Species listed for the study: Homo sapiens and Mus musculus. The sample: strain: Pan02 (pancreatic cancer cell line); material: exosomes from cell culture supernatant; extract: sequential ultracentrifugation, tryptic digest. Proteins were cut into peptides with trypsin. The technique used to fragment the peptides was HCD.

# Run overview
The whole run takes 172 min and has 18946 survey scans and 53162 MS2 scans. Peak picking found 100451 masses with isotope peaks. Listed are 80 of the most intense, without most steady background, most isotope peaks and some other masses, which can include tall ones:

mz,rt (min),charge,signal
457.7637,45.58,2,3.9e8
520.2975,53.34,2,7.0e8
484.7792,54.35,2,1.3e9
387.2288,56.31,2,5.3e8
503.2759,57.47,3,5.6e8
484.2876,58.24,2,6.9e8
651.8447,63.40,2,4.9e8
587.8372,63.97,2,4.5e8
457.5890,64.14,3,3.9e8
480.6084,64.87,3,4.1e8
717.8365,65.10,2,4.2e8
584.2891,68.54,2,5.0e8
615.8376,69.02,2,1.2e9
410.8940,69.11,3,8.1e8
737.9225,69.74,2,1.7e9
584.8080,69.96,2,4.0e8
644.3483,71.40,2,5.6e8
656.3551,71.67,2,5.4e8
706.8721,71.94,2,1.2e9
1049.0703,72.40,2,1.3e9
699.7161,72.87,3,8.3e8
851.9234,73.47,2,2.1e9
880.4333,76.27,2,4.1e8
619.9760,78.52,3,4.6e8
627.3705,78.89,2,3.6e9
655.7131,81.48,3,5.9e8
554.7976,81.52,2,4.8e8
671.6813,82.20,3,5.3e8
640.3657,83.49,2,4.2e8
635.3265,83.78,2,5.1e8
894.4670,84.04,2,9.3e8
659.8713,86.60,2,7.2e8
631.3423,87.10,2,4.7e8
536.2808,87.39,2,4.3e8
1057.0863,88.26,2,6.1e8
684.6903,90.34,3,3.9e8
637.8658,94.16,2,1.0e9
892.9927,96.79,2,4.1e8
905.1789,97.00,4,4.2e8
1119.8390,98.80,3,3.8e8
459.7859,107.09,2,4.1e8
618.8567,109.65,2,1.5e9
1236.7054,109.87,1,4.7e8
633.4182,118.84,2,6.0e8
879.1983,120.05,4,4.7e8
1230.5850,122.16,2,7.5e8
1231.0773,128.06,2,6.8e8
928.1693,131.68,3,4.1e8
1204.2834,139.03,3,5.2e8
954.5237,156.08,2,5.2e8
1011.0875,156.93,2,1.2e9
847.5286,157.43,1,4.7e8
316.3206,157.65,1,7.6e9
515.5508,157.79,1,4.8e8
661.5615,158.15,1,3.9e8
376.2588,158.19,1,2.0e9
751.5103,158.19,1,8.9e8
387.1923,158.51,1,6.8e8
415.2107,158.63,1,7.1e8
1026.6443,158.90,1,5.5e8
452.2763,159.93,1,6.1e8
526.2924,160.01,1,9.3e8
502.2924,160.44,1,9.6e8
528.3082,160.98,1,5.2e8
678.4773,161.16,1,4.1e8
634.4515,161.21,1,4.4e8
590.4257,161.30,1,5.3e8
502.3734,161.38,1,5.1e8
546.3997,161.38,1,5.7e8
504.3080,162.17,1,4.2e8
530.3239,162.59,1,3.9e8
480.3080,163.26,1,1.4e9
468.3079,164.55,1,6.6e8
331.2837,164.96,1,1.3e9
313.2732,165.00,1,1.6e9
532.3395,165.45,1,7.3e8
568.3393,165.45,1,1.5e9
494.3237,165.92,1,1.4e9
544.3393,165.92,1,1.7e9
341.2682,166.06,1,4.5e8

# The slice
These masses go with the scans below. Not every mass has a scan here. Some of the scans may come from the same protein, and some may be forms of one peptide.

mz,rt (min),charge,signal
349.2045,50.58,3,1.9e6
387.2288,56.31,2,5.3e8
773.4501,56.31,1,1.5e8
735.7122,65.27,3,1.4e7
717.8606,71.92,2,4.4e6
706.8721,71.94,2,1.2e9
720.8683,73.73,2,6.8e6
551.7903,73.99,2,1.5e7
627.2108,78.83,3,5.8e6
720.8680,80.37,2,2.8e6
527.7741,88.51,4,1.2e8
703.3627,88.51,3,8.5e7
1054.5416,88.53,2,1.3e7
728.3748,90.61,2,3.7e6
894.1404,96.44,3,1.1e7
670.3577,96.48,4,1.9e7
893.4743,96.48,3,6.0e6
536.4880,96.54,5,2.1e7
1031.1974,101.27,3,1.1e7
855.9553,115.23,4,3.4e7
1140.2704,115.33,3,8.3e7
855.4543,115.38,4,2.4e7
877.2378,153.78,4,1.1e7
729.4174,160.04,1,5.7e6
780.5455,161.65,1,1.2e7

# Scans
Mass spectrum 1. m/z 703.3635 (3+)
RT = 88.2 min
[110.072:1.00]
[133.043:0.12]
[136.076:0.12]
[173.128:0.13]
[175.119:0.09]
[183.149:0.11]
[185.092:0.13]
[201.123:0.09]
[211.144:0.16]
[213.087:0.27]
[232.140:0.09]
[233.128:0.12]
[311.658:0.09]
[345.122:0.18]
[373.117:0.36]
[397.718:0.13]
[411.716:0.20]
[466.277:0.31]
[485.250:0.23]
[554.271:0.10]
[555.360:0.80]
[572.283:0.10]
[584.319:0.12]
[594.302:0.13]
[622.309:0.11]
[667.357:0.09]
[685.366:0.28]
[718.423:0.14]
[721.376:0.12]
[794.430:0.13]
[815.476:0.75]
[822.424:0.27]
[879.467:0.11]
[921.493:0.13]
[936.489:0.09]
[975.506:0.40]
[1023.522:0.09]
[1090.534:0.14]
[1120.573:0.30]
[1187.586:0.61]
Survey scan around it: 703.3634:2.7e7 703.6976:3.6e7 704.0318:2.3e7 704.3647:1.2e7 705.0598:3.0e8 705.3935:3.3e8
Identified fragments:
175.12	y1+ +R
232.14	y2+ +G
555.36	y5+ +PLL
718.42	y6+ +Y
815.48	y7+ +P
975.51	y8+ +C[+57.0215]
1090.53	y9+ +D
1187.59	y10+ +P
594.30	y10++
201.12	b2+ +VT
572.28	b5+ +HSF
685.37	b6+ +L
822.42	b7+ +H
411.72	b7++
921.49	b8+ +V
554.27	b5-H2O+
667.36	b6-H2O+
173.13	a2+
794.43	a7+
183.15	PL-CO internal
185.09	PD-CO internal
211.14	PL internal
213.09	PD internal
373.12	PDC[+57.0215] internal
485.25	HSFL internal
110.07	imm H
133.04	imm C(cam)
136.08	imm Y
Suggested sequence: VTHSFLHVPDC[+57.0215]PYPLLGR
Certainty: firm, 99%
Source protein: Gag-Pol polyprotein (A0A240FAT1)

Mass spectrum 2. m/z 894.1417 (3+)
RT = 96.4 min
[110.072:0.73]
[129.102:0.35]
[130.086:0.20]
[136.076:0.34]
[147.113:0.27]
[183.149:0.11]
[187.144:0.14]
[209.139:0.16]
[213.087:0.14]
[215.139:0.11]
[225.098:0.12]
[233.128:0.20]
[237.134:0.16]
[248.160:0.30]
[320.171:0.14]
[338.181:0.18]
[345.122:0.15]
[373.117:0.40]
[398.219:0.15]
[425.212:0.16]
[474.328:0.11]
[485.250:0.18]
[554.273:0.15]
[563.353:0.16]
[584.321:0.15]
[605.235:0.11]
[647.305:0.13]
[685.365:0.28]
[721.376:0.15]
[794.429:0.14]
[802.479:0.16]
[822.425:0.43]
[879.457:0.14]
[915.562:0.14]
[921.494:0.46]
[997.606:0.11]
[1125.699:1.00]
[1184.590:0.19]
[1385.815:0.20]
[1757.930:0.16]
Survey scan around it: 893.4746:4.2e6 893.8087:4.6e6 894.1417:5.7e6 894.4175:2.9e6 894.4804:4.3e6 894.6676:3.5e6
Identified fragments:
147.11	y1+ +K
248.16	y2+ +T
474.33	y4+ +LL
802.48	y7+ +GRD
915.56	y8+ +L
1125.70	y10+ +PL
563.35	y10++
1385.82	y12+ +PY
1757.93	y15+ +PDC[+57.0215]
879.46	y15++
338.18	b3+ +VTH
425.21	b4+ +S
685.37	b6+ +FL
822.43	b7+ +H
921.49	b8+ +V
647.31	b11++ +PDC[+57.0215]
129.10	y1-H2O+
130.09	y1-NH3+
320.17	b3-H2O+
554.27	b5-H2O+
794.43	a7+
187.14	LT-CO internal
209.14	HV-CO internal
213.09	PD internal
215.14	LT internal
225.10	HS internal
237.13	HV internal
373.12	PDC[+57.0215] internal
398.22	FLH internal
485.25	HSFL internal
110.07	imm H
136.08	imm Y
Suggested sequence: VTHSFLHVPDC[+57.0215]PYPLLGRDLLTK isolated at M+2
Certainty: firm, 99%
Source protein: Gag-Pol polyprotein (A0A240FAT1)

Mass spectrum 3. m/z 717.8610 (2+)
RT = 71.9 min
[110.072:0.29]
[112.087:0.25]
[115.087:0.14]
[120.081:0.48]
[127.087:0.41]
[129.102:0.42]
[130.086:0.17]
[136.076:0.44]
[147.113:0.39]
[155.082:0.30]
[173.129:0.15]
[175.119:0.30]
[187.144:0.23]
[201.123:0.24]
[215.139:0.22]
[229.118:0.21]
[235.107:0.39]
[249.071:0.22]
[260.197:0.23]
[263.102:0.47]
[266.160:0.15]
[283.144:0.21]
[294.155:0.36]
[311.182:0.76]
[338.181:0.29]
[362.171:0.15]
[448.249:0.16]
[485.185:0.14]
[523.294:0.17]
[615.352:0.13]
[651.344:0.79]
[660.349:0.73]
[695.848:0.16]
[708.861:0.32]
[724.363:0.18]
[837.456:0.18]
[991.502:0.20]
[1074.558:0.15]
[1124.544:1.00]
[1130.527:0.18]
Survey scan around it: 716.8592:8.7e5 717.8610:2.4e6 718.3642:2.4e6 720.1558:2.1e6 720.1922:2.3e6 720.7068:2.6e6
Identified fragments:
485.19	y4+
1124.54	y10+
155.08	b2+ +GP
311.18	b3+ +R
837.46	b8+
651.34	b12++
294.16	b3-NH3+
127.09	a2+
708.86	p-H2O++
112.09	imm R-NH3
Suggested sequence: GPRPQTSLLTLDD plus a sodium ion in place of a proton (+21.982 Da), site not determined
Certainty: good, 90%
Source protein: Gag-Pol polyprotein (A0A240FAT1)

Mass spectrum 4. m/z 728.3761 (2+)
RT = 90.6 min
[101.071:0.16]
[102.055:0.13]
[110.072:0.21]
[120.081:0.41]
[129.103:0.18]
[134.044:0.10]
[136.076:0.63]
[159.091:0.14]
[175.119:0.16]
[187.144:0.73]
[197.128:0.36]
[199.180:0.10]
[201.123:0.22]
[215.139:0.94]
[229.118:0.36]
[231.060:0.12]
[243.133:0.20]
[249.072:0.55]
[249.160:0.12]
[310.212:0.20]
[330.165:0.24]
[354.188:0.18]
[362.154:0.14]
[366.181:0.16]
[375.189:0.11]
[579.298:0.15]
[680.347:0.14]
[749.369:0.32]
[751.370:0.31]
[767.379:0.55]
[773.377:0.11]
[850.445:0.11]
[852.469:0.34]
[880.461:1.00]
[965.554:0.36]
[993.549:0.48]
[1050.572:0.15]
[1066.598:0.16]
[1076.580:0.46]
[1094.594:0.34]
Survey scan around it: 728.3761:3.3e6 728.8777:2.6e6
Identified fragments:
134.04	y1+ +D
249.07	y2+ +D
362.15	y3+ +L
354.19	b3+ +[+43.0058]-GPR
579.30	b5+ +PQ
680.35	b6+ +T
767.38	b7+ +S
880.46	b8+ +L
993.55	b9+ +L
1094.59	b10+ +T
231.06	y2-H2O+
749.37	b7-H2O+
375.19	b7-H2O++
1076.58	b10-H2O+
852.47	a8+
965.55	a9+
1066.60	a10+
330.17	TLD internal
101.07	imm Q
Suggested sequence: [+43.0058]-GPRPQTSLLTLDD
Certainty: good, 85%
Source protein: Gag-Pol polyprotein (A0A240FAT1)

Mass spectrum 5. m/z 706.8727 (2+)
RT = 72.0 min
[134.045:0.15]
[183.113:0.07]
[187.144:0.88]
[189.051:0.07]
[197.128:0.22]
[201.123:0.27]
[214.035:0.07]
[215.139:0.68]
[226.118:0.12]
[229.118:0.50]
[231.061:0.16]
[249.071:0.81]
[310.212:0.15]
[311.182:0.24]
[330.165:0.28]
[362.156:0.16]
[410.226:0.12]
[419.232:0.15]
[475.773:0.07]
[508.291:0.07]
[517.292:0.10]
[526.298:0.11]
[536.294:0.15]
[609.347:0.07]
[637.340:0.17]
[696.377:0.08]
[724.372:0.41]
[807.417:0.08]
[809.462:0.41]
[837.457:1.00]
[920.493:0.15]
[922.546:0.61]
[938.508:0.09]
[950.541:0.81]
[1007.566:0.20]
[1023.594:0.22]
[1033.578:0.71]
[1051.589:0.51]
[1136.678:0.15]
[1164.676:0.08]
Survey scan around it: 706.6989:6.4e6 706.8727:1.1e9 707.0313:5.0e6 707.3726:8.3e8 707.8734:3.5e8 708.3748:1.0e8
Compared with scan 4, the neutral mass is about 43.01 Da lighter. Recurring here: scan 4's y1+, y2+ and y3+. Shifted by that mass: scan 4's b3+ to 311.18, b5+ to 536.29, b6+ to 637.34, b7+ to 724.37, b8+ to 837.46.
Identified fragments:
134.05	y1+ +D
249.07	y2+ +D
362.16	y3+ +L
311.18	b3+ +GPR
536.29	b5+ +PQ
637.34	b6+ +T
724.37	b7+ +S
837.46	b8+ +L
419.23	b8++
950.54	b9+ +L
475.77	b9++
1051.59	b10+ +T
526.30	b10++
1164.68	b11+ +L
231.06	y2-H2O+
410.23	b8-H2O++
1033.58	b10-H2O+
517.29	b10-H2O++
609.35	a6+
696.38	a7+
809.46	a8+
922.55	a9+
1023.59	a10+
1136.68	a11+
183.11	SL-H2O internal
187.14	LT-CO internal
197.13	LT-H2O internal
201.12	SL internal
215.14	LT internal
226.12	PQ internal
229.12	LD internal
330.17	TLD internal
Suggested sequence: GPRPQTSLLTLDD
Certainty: firm, 99%
Source protein: Gag-Pol polyprotein (A0A240FAT1)

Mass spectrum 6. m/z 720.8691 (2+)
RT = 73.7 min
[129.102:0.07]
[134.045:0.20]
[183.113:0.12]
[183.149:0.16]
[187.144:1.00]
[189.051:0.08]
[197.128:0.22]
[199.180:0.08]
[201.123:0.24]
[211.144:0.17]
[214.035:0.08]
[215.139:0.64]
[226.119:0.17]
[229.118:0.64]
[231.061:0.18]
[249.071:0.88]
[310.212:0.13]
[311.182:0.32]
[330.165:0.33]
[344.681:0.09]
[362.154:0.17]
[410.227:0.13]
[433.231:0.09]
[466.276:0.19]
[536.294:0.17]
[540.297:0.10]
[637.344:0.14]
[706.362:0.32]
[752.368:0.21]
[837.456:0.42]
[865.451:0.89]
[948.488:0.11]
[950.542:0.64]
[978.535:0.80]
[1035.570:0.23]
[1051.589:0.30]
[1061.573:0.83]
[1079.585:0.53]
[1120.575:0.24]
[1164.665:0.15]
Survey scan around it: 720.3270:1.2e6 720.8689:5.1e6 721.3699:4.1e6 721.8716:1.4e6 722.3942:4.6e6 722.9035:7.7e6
Relative to scan 5, the neutral mass is about 27.99 Da heavier. The peaks in common include that scan's b3+, b5+, b6+, y1+, y2+ and y3+. Moved by the same mass, divided by the ion's charge: that scan's b7+ to 752.37, b8+ to 865.45, b8++ to 433.23, b9+ to 978.54, b10+ to 1079.59.
Identified fragments:
134.05	y1+ +D
249.07	y2+ +D
362.15	y3+ +L
311.18	b3+ +GPR
536.29	b5+ +PQ
637.34	b6+ +T
752.37	b7+ +S[+27.9949]
865.45	b8+ +L
433.23	b8++
978.54	b9+ +L
1079.59	b10+ +T
540.30	b10++
231.06	y2-H2O+
1061.57	b10-H2O+
837.46	a8+
950.54	a9+
1051.59	a10+
187.14	LT-CO internal
197.13	LT-H2O internal
201.12	S[+27.9949]L-CO internal
215.14	LT internal
226.12	PQ internal
229.12	S[+27.9949]L internal
330.17	TS[+27.9949]L internal
Suggested sequence: GPRPQTS[+27.9949]LLTLDD
Certainty: good, 85%
Source protein: Gag-Pol polyprotein (A0A240FAT1)

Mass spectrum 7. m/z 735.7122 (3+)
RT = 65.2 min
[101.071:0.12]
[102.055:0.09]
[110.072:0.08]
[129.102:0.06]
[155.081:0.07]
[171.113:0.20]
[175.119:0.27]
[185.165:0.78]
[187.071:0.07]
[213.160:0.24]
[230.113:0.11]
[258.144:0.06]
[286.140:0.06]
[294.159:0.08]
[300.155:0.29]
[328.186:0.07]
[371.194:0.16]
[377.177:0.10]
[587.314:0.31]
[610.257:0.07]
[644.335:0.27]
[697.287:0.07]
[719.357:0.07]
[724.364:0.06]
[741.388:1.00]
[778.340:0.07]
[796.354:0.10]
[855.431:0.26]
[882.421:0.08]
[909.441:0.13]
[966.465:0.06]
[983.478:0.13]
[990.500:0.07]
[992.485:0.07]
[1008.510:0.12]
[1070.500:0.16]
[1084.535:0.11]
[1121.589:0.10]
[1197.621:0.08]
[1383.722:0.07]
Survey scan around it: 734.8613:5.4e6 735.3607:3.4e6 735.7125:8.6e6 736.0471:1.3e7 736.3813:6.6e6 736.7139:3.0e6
Identified fragments:
175.12	y1+ +R
377.18	y3+ +SD
587.31	y5+ +PL
294.16	y5++
644.34	y6+ +G
741.39	y7+ +P
371.19	y7++
855.43	y8+ +N
1084.54	y10+ +TQ
1197.62	y11+ +L
1383.72	y13+ +SV
213.16	b2+ +LV
328.19	b3+ +D
909.44	b9+
1008.51	b10+ +V
1121.59	b11+ +L
724.36	y7-NH3+
966.47	y9-NH3+
990.50	b10-H2O+
185.17	a2+
155.08	PG internal
230.11	TQ internal
101.07	imm Q
110.07	imm H
Suggested sequence: LVDTGAQHSVLTQNPGPLSDR
Certainty: firm, 99%
Source protein: Gag-Pol polyprotein (A0A240FAT1)

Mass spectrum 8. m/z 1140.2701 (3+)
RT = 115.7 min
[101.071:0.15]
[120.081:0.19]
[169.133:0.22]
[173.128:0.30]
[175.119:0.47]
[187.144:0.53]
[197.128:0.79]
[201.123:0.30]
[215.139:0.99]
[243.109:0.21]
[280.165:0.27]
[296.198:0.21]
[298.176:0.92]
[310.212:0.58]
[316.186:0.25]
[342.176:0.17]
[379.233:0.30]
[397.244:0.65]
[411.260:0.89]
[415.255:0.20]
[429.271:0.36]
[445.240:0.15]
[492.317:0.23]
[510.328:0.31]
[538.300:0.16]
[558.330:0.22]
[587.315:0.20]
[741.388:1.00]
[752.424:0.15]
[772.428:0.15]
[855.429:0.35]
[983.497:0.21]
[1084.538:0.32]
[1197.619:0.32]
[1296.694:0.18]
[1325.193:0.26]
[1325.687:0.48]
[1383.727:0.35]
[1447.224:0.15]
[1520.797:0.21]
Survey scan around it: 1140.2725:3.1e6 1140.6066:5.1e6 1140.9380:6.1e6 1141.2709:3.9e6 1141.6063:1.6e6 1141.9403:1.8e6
Against scan 7, this peptide measures about 1213.67 Da heavier. Shared peaks include scan 7's y1+, y5+, y7+, y8+, y10+, y11+ and y13+.
Identified fragments:
175.12	y1+ +R
587.32	y5+
741.39	y7+ +PG
855.43	y8+ +N
983.50	y9+ +Q
1084.54	y10+ +T
1197.62	y11+ +L
1296.69	y12+ +V
1383.73	y13+ +S
1520.80	y14+ +H
1325.19	y25++
215.14	b2+ +IT
429.27	b4+ +LT
197.13	b2-H2O+
310.21	b3-H2O+
411.26	b4-H2O+
510.33	b5-H2O+
752.42	b8-H2O+
187.14	a2+
173.13	TV-CO internal
201.12	TV internal
243.11	QN internal
280.17	PVT-H2O internal
298.18	PVT internal
316.19	TLT internal
342.18	VGGQ internal
415.26	TLTV internal
558.33	PVTFL internal
101.07	imm Q
120.08	imm F
1325.69	y25++ 13C
Suggested sequence: ITLTVGGQPVTFLVDTGAQHSVLTQNPGPLSDR
Certainty: good, 90%
Source protein: Gag-Pol polyprotein (A0A240FAT1)

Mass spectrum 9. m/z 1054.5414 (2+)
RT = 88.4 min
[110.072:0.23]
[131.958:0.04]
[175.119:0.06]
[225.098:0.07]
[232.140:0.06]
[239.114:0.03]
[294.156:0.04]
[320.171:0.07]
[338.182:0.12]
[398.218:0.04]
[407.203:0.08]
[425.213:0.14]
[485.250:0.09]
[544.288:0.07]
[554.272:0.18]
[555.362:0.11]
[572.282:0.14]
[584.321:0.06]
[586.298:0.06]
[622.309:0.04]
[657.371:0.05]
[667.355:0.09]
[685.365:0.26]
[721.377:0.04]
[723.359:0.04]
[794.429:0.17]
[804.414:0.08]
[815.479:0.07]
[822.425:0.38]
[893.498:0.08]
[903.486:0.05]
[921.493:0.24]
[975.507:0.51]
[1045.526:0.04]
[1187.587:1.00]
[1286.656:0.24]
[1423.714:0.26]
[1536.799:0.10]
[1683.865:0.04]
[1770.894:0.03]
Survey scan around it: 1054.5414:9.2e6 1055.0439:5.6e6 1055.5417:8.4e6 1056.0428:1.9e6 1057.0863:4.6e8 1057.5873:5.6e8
The same neutral mass as scan 1, at another charge and at about the same time. Recurring here: that scan's b7+, b8+, y1+, y2+, y5+, y7+, y8+ and y10+.
Identified fragments:
175.12	y1+ +R
232.14	y2+ +G
555.36	y5+ +PLL
815.48	y7+ +PY
975.51	y8+ +C[+57.0215]
1187.59	y10+ +PD
1286.66	y11+ +V
1423.71	y12+ +H
1536.80	y13+ +L
1683.87	y14+ +F
1770.89	y15+ +S
338.18	b3+ +VTH
425.21	b4+ +S
572.28	b5+ +F
685.37	b6+ +L
822.43	b7+ +H
921.49	b8+ +V
320.17	b3-H2O+
407.20	b4-H2O+
554.27	b5-H2O+
667.36	b6-H2O+
804.41	b7-H2O+
903.49	b8-H2O+
544.29	a5+
657.37	a6+
794.43	a7+
893.50	a8+
1045.53	p-H2O++
225.10	HS internal
239.11	TH internal
398.22	FLH internal
485.25	HSFL internal
110.07	imm H
Suggested sequence: VTHSFLHVPDC[+57.0215]PYPLLGR
Certainty: firm, 99%
Source protein: Gag-Pol polyprotein (A0A240FAT1)

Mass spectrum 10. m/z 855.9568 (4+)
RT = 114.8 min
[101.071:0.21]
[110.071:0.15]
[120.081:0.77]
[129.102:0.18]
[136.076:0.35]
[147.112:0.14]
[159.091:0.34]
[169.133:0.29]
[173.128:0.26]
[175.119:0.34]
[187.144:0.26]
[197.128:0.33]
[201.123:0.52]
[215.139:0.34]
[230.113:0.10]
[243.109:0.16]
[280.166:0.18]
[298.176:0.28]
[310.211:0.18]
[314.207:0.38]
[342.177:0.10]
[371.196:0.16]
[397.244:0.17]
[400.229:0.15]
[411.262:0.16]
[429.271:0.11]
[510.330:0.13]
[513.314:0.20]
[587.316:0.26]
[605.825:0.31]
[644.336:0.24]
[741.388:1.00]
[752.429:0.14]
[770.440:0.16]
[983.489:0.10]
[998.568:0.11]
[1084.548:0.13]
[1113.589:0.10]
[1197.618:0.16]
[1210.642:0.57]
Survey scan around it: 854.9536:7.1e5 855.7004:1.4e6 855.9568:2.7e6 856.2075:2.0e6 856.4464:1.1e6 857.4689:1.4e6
Identified fragments:
175.12	y1+ +R
587.32	y5+
644.34	y6+ +G
741.39	y7+ +P
371.20	y7++
983.49	y9+ +QN
1084.55	y10+ +T
1197.62	y11+ +L
215.14	b2+ +IT
429.27	b4+ +LT
770.44	b8+
197.13	b2-H2O+
310.21	b3-H2O+
411.26	b4-H2O+
510.33	b5-H2O+
752.43	b8-H2O+
187.14	a2+
173.13	TV-CO internal
201.12	TV internal
230.11	TQ internal
243.11	QN internal
280.17	PVT-H2O internal
298.18	PVT internal
314.21	LTV internal
342.18	VGGQ internal
101.07	imm Q
110.07	imm H
120.08	imm F
Suggested sequence: ITLTVGGQPVTFLVDTGAQHSVLTQNPGPLSDR isolated at M+2
Certainty: good, 90%
Source protein: Gag-Pol polyprotein (A0A240FAT1)

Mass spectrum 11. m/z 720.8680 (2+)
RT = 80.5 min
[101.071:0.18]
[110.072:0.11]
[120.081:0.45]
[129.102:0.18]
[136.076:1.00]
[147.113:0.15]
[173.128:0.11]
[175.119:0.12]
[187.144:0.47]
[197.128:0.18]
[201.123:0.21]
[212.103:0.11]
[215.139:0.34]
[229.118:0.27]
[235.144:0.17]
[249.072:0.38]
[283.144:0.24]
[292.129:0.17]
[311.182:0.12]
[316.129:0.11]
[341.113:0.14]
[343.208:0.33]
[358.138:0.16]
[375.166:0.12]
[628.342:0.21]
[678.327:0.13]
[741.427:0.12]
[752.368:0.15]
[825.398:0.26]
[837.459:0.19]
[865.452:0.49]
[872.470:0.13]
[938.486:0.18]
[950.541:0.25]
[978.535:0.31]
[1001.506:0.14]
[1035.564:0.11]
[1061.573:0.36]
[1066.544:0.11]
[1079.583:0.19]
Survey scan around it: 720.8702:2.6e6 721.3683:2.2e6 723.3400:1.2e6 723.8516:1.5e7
Same precursor as scan 6, but 7 min later. Shared peaks include scan 6's b3+, b7+, b8+, b9+, b10+ and y2+.
Identified fragments:
249.07	y2+ +DD
311.18	b3+ +GPR
752.37	b7+
865.45	b8+ +L
978.54	b9+ +L
1079.58	b10+ +T
1061.57	b10-H2O+
837.46	a8+
950.54	a9+
101.07	imm Q
Suggested sequence: GPRPQTS[+27.9949]LLTLDD
Certainty: fair, 65%
Competing matches: GPRPQT[+27.9949]SLLTLDD [speculative, 20%]
Source protein: Gag-Pol polyprotein (A0A240FAT1)

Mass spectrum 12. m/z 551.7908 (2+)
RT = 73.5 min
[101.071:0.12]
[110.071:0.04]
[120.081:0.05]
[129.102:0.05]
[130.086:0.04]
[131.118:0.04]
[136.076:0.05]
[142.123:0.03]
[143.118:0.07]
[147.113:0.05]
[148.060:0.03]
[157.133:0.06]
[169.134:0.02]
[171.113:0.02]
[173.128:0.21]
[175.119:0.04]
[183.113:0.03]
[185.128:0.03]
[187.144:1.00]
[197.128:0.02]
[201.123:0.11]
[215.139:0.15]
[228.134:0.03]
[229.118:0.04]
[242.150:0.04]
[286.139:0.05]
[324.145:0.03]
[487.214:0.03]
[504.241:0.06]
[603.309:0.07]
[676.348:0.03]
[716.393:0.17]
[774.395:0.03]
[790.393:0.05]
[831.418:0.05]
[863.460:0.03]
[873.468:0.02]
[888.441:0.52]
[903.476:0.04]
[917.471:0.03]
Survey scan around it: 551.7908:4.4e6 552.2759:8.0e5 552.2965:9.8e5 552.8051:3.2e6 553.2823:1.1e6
Identified fragments:
148.06	y1+ +E
504.24	y4+ +REA
603.31	y5+ +V
716.39	y6+ +L
831.42	y7+ +D
888.44	y8+ +G
215.14	b2+ +TL
487.21	y4-NH3+
197.13	b2-H2O+
187.14	a2+
143.12	LG-CO internal
171.11	LG internal
201.12	DL-CO internal
229.12	DL internal
286.14	LGD internal
Suggested sequence: TLGDLVREAE
Certainty: firm, 99%
Source protein: Gag-Pol polyprotein (A0A240FAT1)

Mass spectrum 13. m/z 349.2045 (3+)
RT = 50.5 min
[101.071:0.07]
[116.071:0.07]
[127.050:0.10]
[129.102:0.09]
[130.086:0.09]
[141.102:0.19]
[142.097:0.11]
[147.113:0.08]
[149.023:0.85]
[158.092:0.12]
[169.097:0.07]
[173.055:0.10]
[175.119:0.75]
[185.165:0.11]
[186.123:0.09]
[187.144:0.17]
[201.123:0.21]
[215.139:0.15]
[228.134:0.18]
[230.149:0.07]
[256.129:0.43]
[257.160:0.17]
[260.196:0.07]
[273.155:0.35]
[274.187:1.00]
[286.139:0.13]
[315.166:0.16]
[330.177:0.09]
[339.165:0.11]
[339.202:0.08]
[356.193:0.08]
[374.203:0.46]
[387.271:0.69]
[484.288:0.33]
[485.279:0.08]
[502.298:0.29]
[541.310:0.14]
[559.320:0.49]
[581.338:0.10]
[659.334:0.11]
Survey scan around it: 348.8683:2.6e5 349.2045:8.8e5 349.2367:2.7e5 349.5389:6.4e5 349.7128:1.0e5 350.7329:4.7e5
Identified fragments:
175.12	y1+ +R
274.19	y2+ +V
387.27	y3+ +L
502.30	y4+ +D
559.32	y5+ +G
273.16	b2+ +[+57.0215]-SK
374.20	b3+ +T
659.33	b6+ +LGD
158.09	y1-NH3+
257.16	y2-NH3+
484.29	y4-H2O+
541.31	y5-H2O+
256.13	b2-NH3+
356.19	b3-H2O+
173.06	GD internal
187.14	TL-CO internal
215.14	TL internal
230.15	KT internal
286.14	LGD internal
Suggested sequence: [+57.0215]-SKTLGDLVR
Certainty: fair, 70%
Source protein: Gag-Pol polyprotein (A0A240FAT1), if the peptide is right

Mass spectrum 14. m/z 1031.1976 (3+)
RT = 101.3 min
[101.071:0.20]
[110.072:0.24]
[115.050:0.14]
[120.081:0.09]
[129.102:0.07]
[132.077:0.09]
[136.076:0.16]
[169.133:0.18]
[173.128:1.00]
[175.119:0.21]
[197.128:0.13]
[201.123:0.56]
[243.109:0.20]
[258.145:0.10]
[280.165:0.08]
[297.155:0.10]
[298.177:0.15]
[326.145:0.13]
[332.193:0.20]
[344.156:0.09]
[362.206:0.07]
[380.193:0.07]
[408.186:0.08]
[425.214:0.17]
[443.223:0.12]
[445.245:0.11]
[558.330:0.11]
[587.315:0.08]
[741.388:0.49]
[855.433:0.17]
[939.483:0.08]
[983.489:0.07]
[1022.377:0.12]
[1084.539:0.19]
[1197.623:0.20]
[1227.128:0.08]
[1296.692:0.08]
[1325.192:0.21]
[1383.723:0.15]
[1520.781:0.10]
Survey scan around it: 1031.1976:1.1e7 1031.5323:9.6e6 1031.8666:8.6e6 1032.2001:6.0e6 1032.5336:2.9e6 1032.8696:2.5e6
Compared with scan 8, this peptide measures about 327.22 Da lighter. The peaks in common include that scan's y8+, y9+, y10+, y11+, y12+, y13+, y14+ and y25++.
Identified fragments:
175.12	y1+ +R
587.32	y5+
741.39	y7+ +PG
855.43	y8+ +N
983.49	y9+ +Q
1084.54	y10+ +T
1197.62	y11+ +L
1296.69	y12+ +V
1383.72	y13+ +S
1520.78	y14+ +H
939.48	y18++
1227.13	y23++
1325.19	y25++ +PV
201.12	b2+ +TV
258.15	b3+ +G
443.22	b5+ +GQ
297.16	b4-H2O+
425.21	b5-H2O+
173.13	a2+
115.05	GG internal
169.13	PV-CO internal
197.13	PV internal
243.11	QN internal
280.17	PVT-H2O internal
298.18	PVT internal
326.15	TQN-H2O internal
344.16	TQN internal
362.21	TFL internal
445.25	PVTF internal
558.33	PVTFL internal
101.07	imm Q
110.07	imm H
120.08	imm F
Suggested sequence: TVGGQPVTFLVDTGAQHSVLTQNPGPLSDR
Certainty: firm, 99%
Source protein: Gag-Pol polyprotein (A0A240FAT1)

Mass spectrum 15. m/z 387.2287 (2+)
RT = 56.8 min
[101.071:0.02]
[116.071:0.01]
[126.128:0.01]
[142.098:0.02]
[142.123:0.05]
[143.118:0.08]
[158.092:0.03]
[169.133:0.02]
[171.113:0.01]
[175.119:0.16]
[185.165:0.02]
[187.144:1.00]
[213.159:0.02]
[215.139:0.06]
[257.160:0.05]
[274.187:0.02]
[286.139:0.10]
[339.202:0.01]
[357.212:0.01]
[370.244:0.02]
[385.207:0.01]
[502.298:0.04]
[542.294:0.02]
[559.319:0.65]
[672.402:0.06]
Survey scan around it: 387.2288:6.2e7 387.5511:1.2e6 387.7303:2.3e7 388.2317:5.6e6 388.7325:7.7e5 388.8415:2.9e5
Against scan 12, the neutral mass is about 329.12 Da lighter. Recurring here: scan 12's b2+. Moved by the same mass: that scan's y4+ to 175.12 (y1+ here), y5+ to 274.19 (y2+ here), y7+ to 502.30 (y4+ here), y8+ to 559.32 (y5+ here).
Identified fragments:
175.12	y1+ +R
274.19	y2+ +V
502.30	y4+ +DL
559.32	y5+ +G
672.40	y6+ +L
215.14	b2+ +TL
158.09	y1-NH3+
257.16	y2-NH3+
370.24	y3-NH3+
542.29	y5-NH3+
187.14	a2+
143.12	LG-CO internal
171.11	LG internal
185.17	LV-CO internal
213.16	LV internal
286.14	LGD internal
385.21	GDLV internal
Suggested sequence: TLGDLVR
Certainty: good, 95%
Source protein: Gag-Pol polyprotein (A0A240FAT1)

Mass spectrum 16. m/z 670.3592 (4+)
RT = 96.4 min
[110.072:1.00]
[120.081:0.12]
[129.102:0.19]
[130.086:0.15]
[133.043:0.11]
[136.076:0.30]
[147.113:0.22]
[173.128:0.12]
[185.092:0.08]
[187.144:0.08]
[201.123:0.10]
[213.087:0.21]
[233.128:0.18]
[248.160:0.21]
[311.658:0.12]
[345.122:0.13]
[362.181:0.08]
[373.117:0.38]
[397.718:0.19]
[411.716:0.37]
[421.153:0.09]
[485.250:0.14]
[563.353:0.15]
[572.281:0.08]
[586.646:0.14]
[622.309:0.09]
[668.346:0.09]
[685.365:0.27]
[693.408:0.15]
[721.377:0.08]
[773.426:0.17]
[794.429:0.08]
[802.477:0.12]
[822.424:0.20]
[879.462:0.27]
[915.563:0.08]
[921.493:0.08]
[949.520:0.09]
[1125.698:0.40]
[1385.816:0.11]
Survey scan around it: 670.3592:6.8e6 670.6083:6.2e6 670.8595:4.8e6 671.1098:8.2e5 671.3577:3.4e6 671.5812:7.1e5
Against scan 1, this peptide measures about 570.34 Da heavier. Recurring here: scan 1's b2+, b5+, b6+, b7+, b7++ and b8+. Moved by the same mass, divided by the ion's charge: scan 1's y2+ to 802.48 (y7+ here), y5+ to 1125.70 (y10+ here), y7+ to 1385.82 (y12+ here), y10++ to 879.46 (y15++ here).
Identified fragments:
147.11	y1+ +K
248.16	y2+ +T
802.48	y7+
915.56	y8+ +L
1125.70	y10+ +PL
563.35	y10++
1385.82	y12+ +PY
693.41	y12++
773.43	y13++ +C[+57.0215]
879.46	y15++ +PD
586.65	y15+++
201.12	b2+ +VT
572.28	b5+ +HSF
685.37	b6+ +L
822.42	b7+ +H
411.72	b7++
921.49	b8+ +V
129.10	y1-H2O+
130.09	y1-NH3+
173.13	a2+
794.43	a7+
185.09	PD-CO internal
213.09	PD internal
373.12	PDC[+57.0215] internal
421.15	C[+57.0215]PY internal
485.25	HSFL internal
110.07	imm H
120.08	imm F
133.04	imm C(cam)
136.08	imm Y
Suggested sequence: VTHSFLHVPDC[+57.0215]PYPLLGRDLLTK
Certainty: firm, 99%
Source protein: Gag-Pol polyprotein (A0A240FAT1)

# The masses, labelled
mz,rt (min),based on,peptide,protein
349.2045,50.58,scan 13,[+57.0215]-SKTLGDLVR (uncertain),"Gag-Pol polyprotein (A0A240FAT1), if the peptide is right"
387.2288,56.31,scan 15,TLGDLVR,Gag-Pol polyprotein (A0A240FAT1)
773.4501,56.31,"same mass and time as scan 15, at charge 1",TLGDLVR,Gag-Pol polyprotein (A0A240FAT1)
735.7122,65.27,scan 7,LVDTGAQHSVLTQNPGPLSDR,Gag-Pol polyprotein (A0A240FAT1)
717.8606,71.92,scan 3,GPRPQTSLLTLDD with a sodium ion in place of a proton (+21.982 Da) (unlocalised),Gag-Pol polyprotein (A0A240FAT1)
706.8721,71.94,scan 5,GPRPQTSLLTLDD,Gag-Pol polyprotein (A0A240FAT1)
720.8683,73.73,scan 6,GPRPQTS[+27.9949]LLTLDD,Gag-Pol polyprotein (A0A240FAT1)
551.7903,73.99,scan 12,TLGDLVREAE,Gag-Pol polyprotein (A0A240FAT1)
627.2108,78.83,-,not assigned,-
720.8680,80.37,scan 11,GPRPQTS[+27.9949]LLTLDD (site uncertain),Gag-Pol polyprotein (A0A240FAT1)
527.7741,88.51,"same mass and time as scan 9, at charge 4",VTHSFLHVPDC[+57.0215]PYPLLGR,Gag-Pol polyprotein (A0A240FAT1)
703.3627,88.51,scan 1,VTHSFLHVPDC[+57.0215]PYPLLGR,Gag-Pol polyprotein (A0A240FAT1)
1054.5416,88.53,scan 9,VTHSFLHVPDC[+57.0215]PYPLLGR,Gag-Pol polyprotein (A0A240FAT1)
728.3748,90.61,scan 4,[+43.0058]-GPRPQTSLLTLDD,Gag-Pol polyprotein (A0A240FAT1)
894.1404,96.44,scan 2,VTHSFLHVPDC[+57.0215]PYPLLGRDLLTK isolated at M+2,Gag-Pol polyprotein (A0A240FAT1)
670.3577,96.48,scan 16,VTHSFLHVPDC[+57.0215]PYPLLGRDLLTK,Gag-Pol polyprotein (A0A240FAT1)
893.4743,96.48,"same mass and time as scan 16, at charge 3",VTHSFLHVPDC[+57.0215]PYPLLGRDLLTK,Gag-Pol polyprotein (A0A240FAT1)
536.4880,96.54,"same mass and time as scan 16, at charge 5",VTHSFLHVPDC[+57.0215]PYPLLGRDLLTK,Gag-Pol polyprotein (A0A240FAT1)
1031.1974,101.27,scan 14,TVGGQPVTFLVDTGAQHSVLTQNPGPLSDR,Gag-Pol polyprotein (A0A240FAT1)
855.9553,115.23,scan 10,ITLTVGGQPVTFLVDTGAQHSVLTQNPGPLSDR isolated at M+2,Gag-Pol polyprotein (A0A240FAT1)
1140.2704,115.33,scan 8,ITLTVGGQPVTFLVDTGAQHSVLTQNPGPLSDR,Gag-Pol polyprotein (A0A240FAT1)
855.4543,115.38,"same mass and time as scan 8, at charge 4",ITLTVGGQPVTFLVDTGAQHSVLTQNPGPLSDR,Gag-Pol polyprotein (A0A240FAT1)
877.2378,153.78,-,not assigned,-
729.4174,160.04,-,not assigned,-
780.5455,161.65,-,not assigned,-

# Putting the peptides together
- Scans 1, 2, 3, 4, 5, 6, 7, 8, 9, 10, 11, 12, 14, 15 and 16: 8 peptides of Gag-Pol polyprotein (A0A240FAT1). These scans cover residues 418-427, 525-537, 551-583 and 611-633 of its 1734 residues. Scan 13 may belong here too.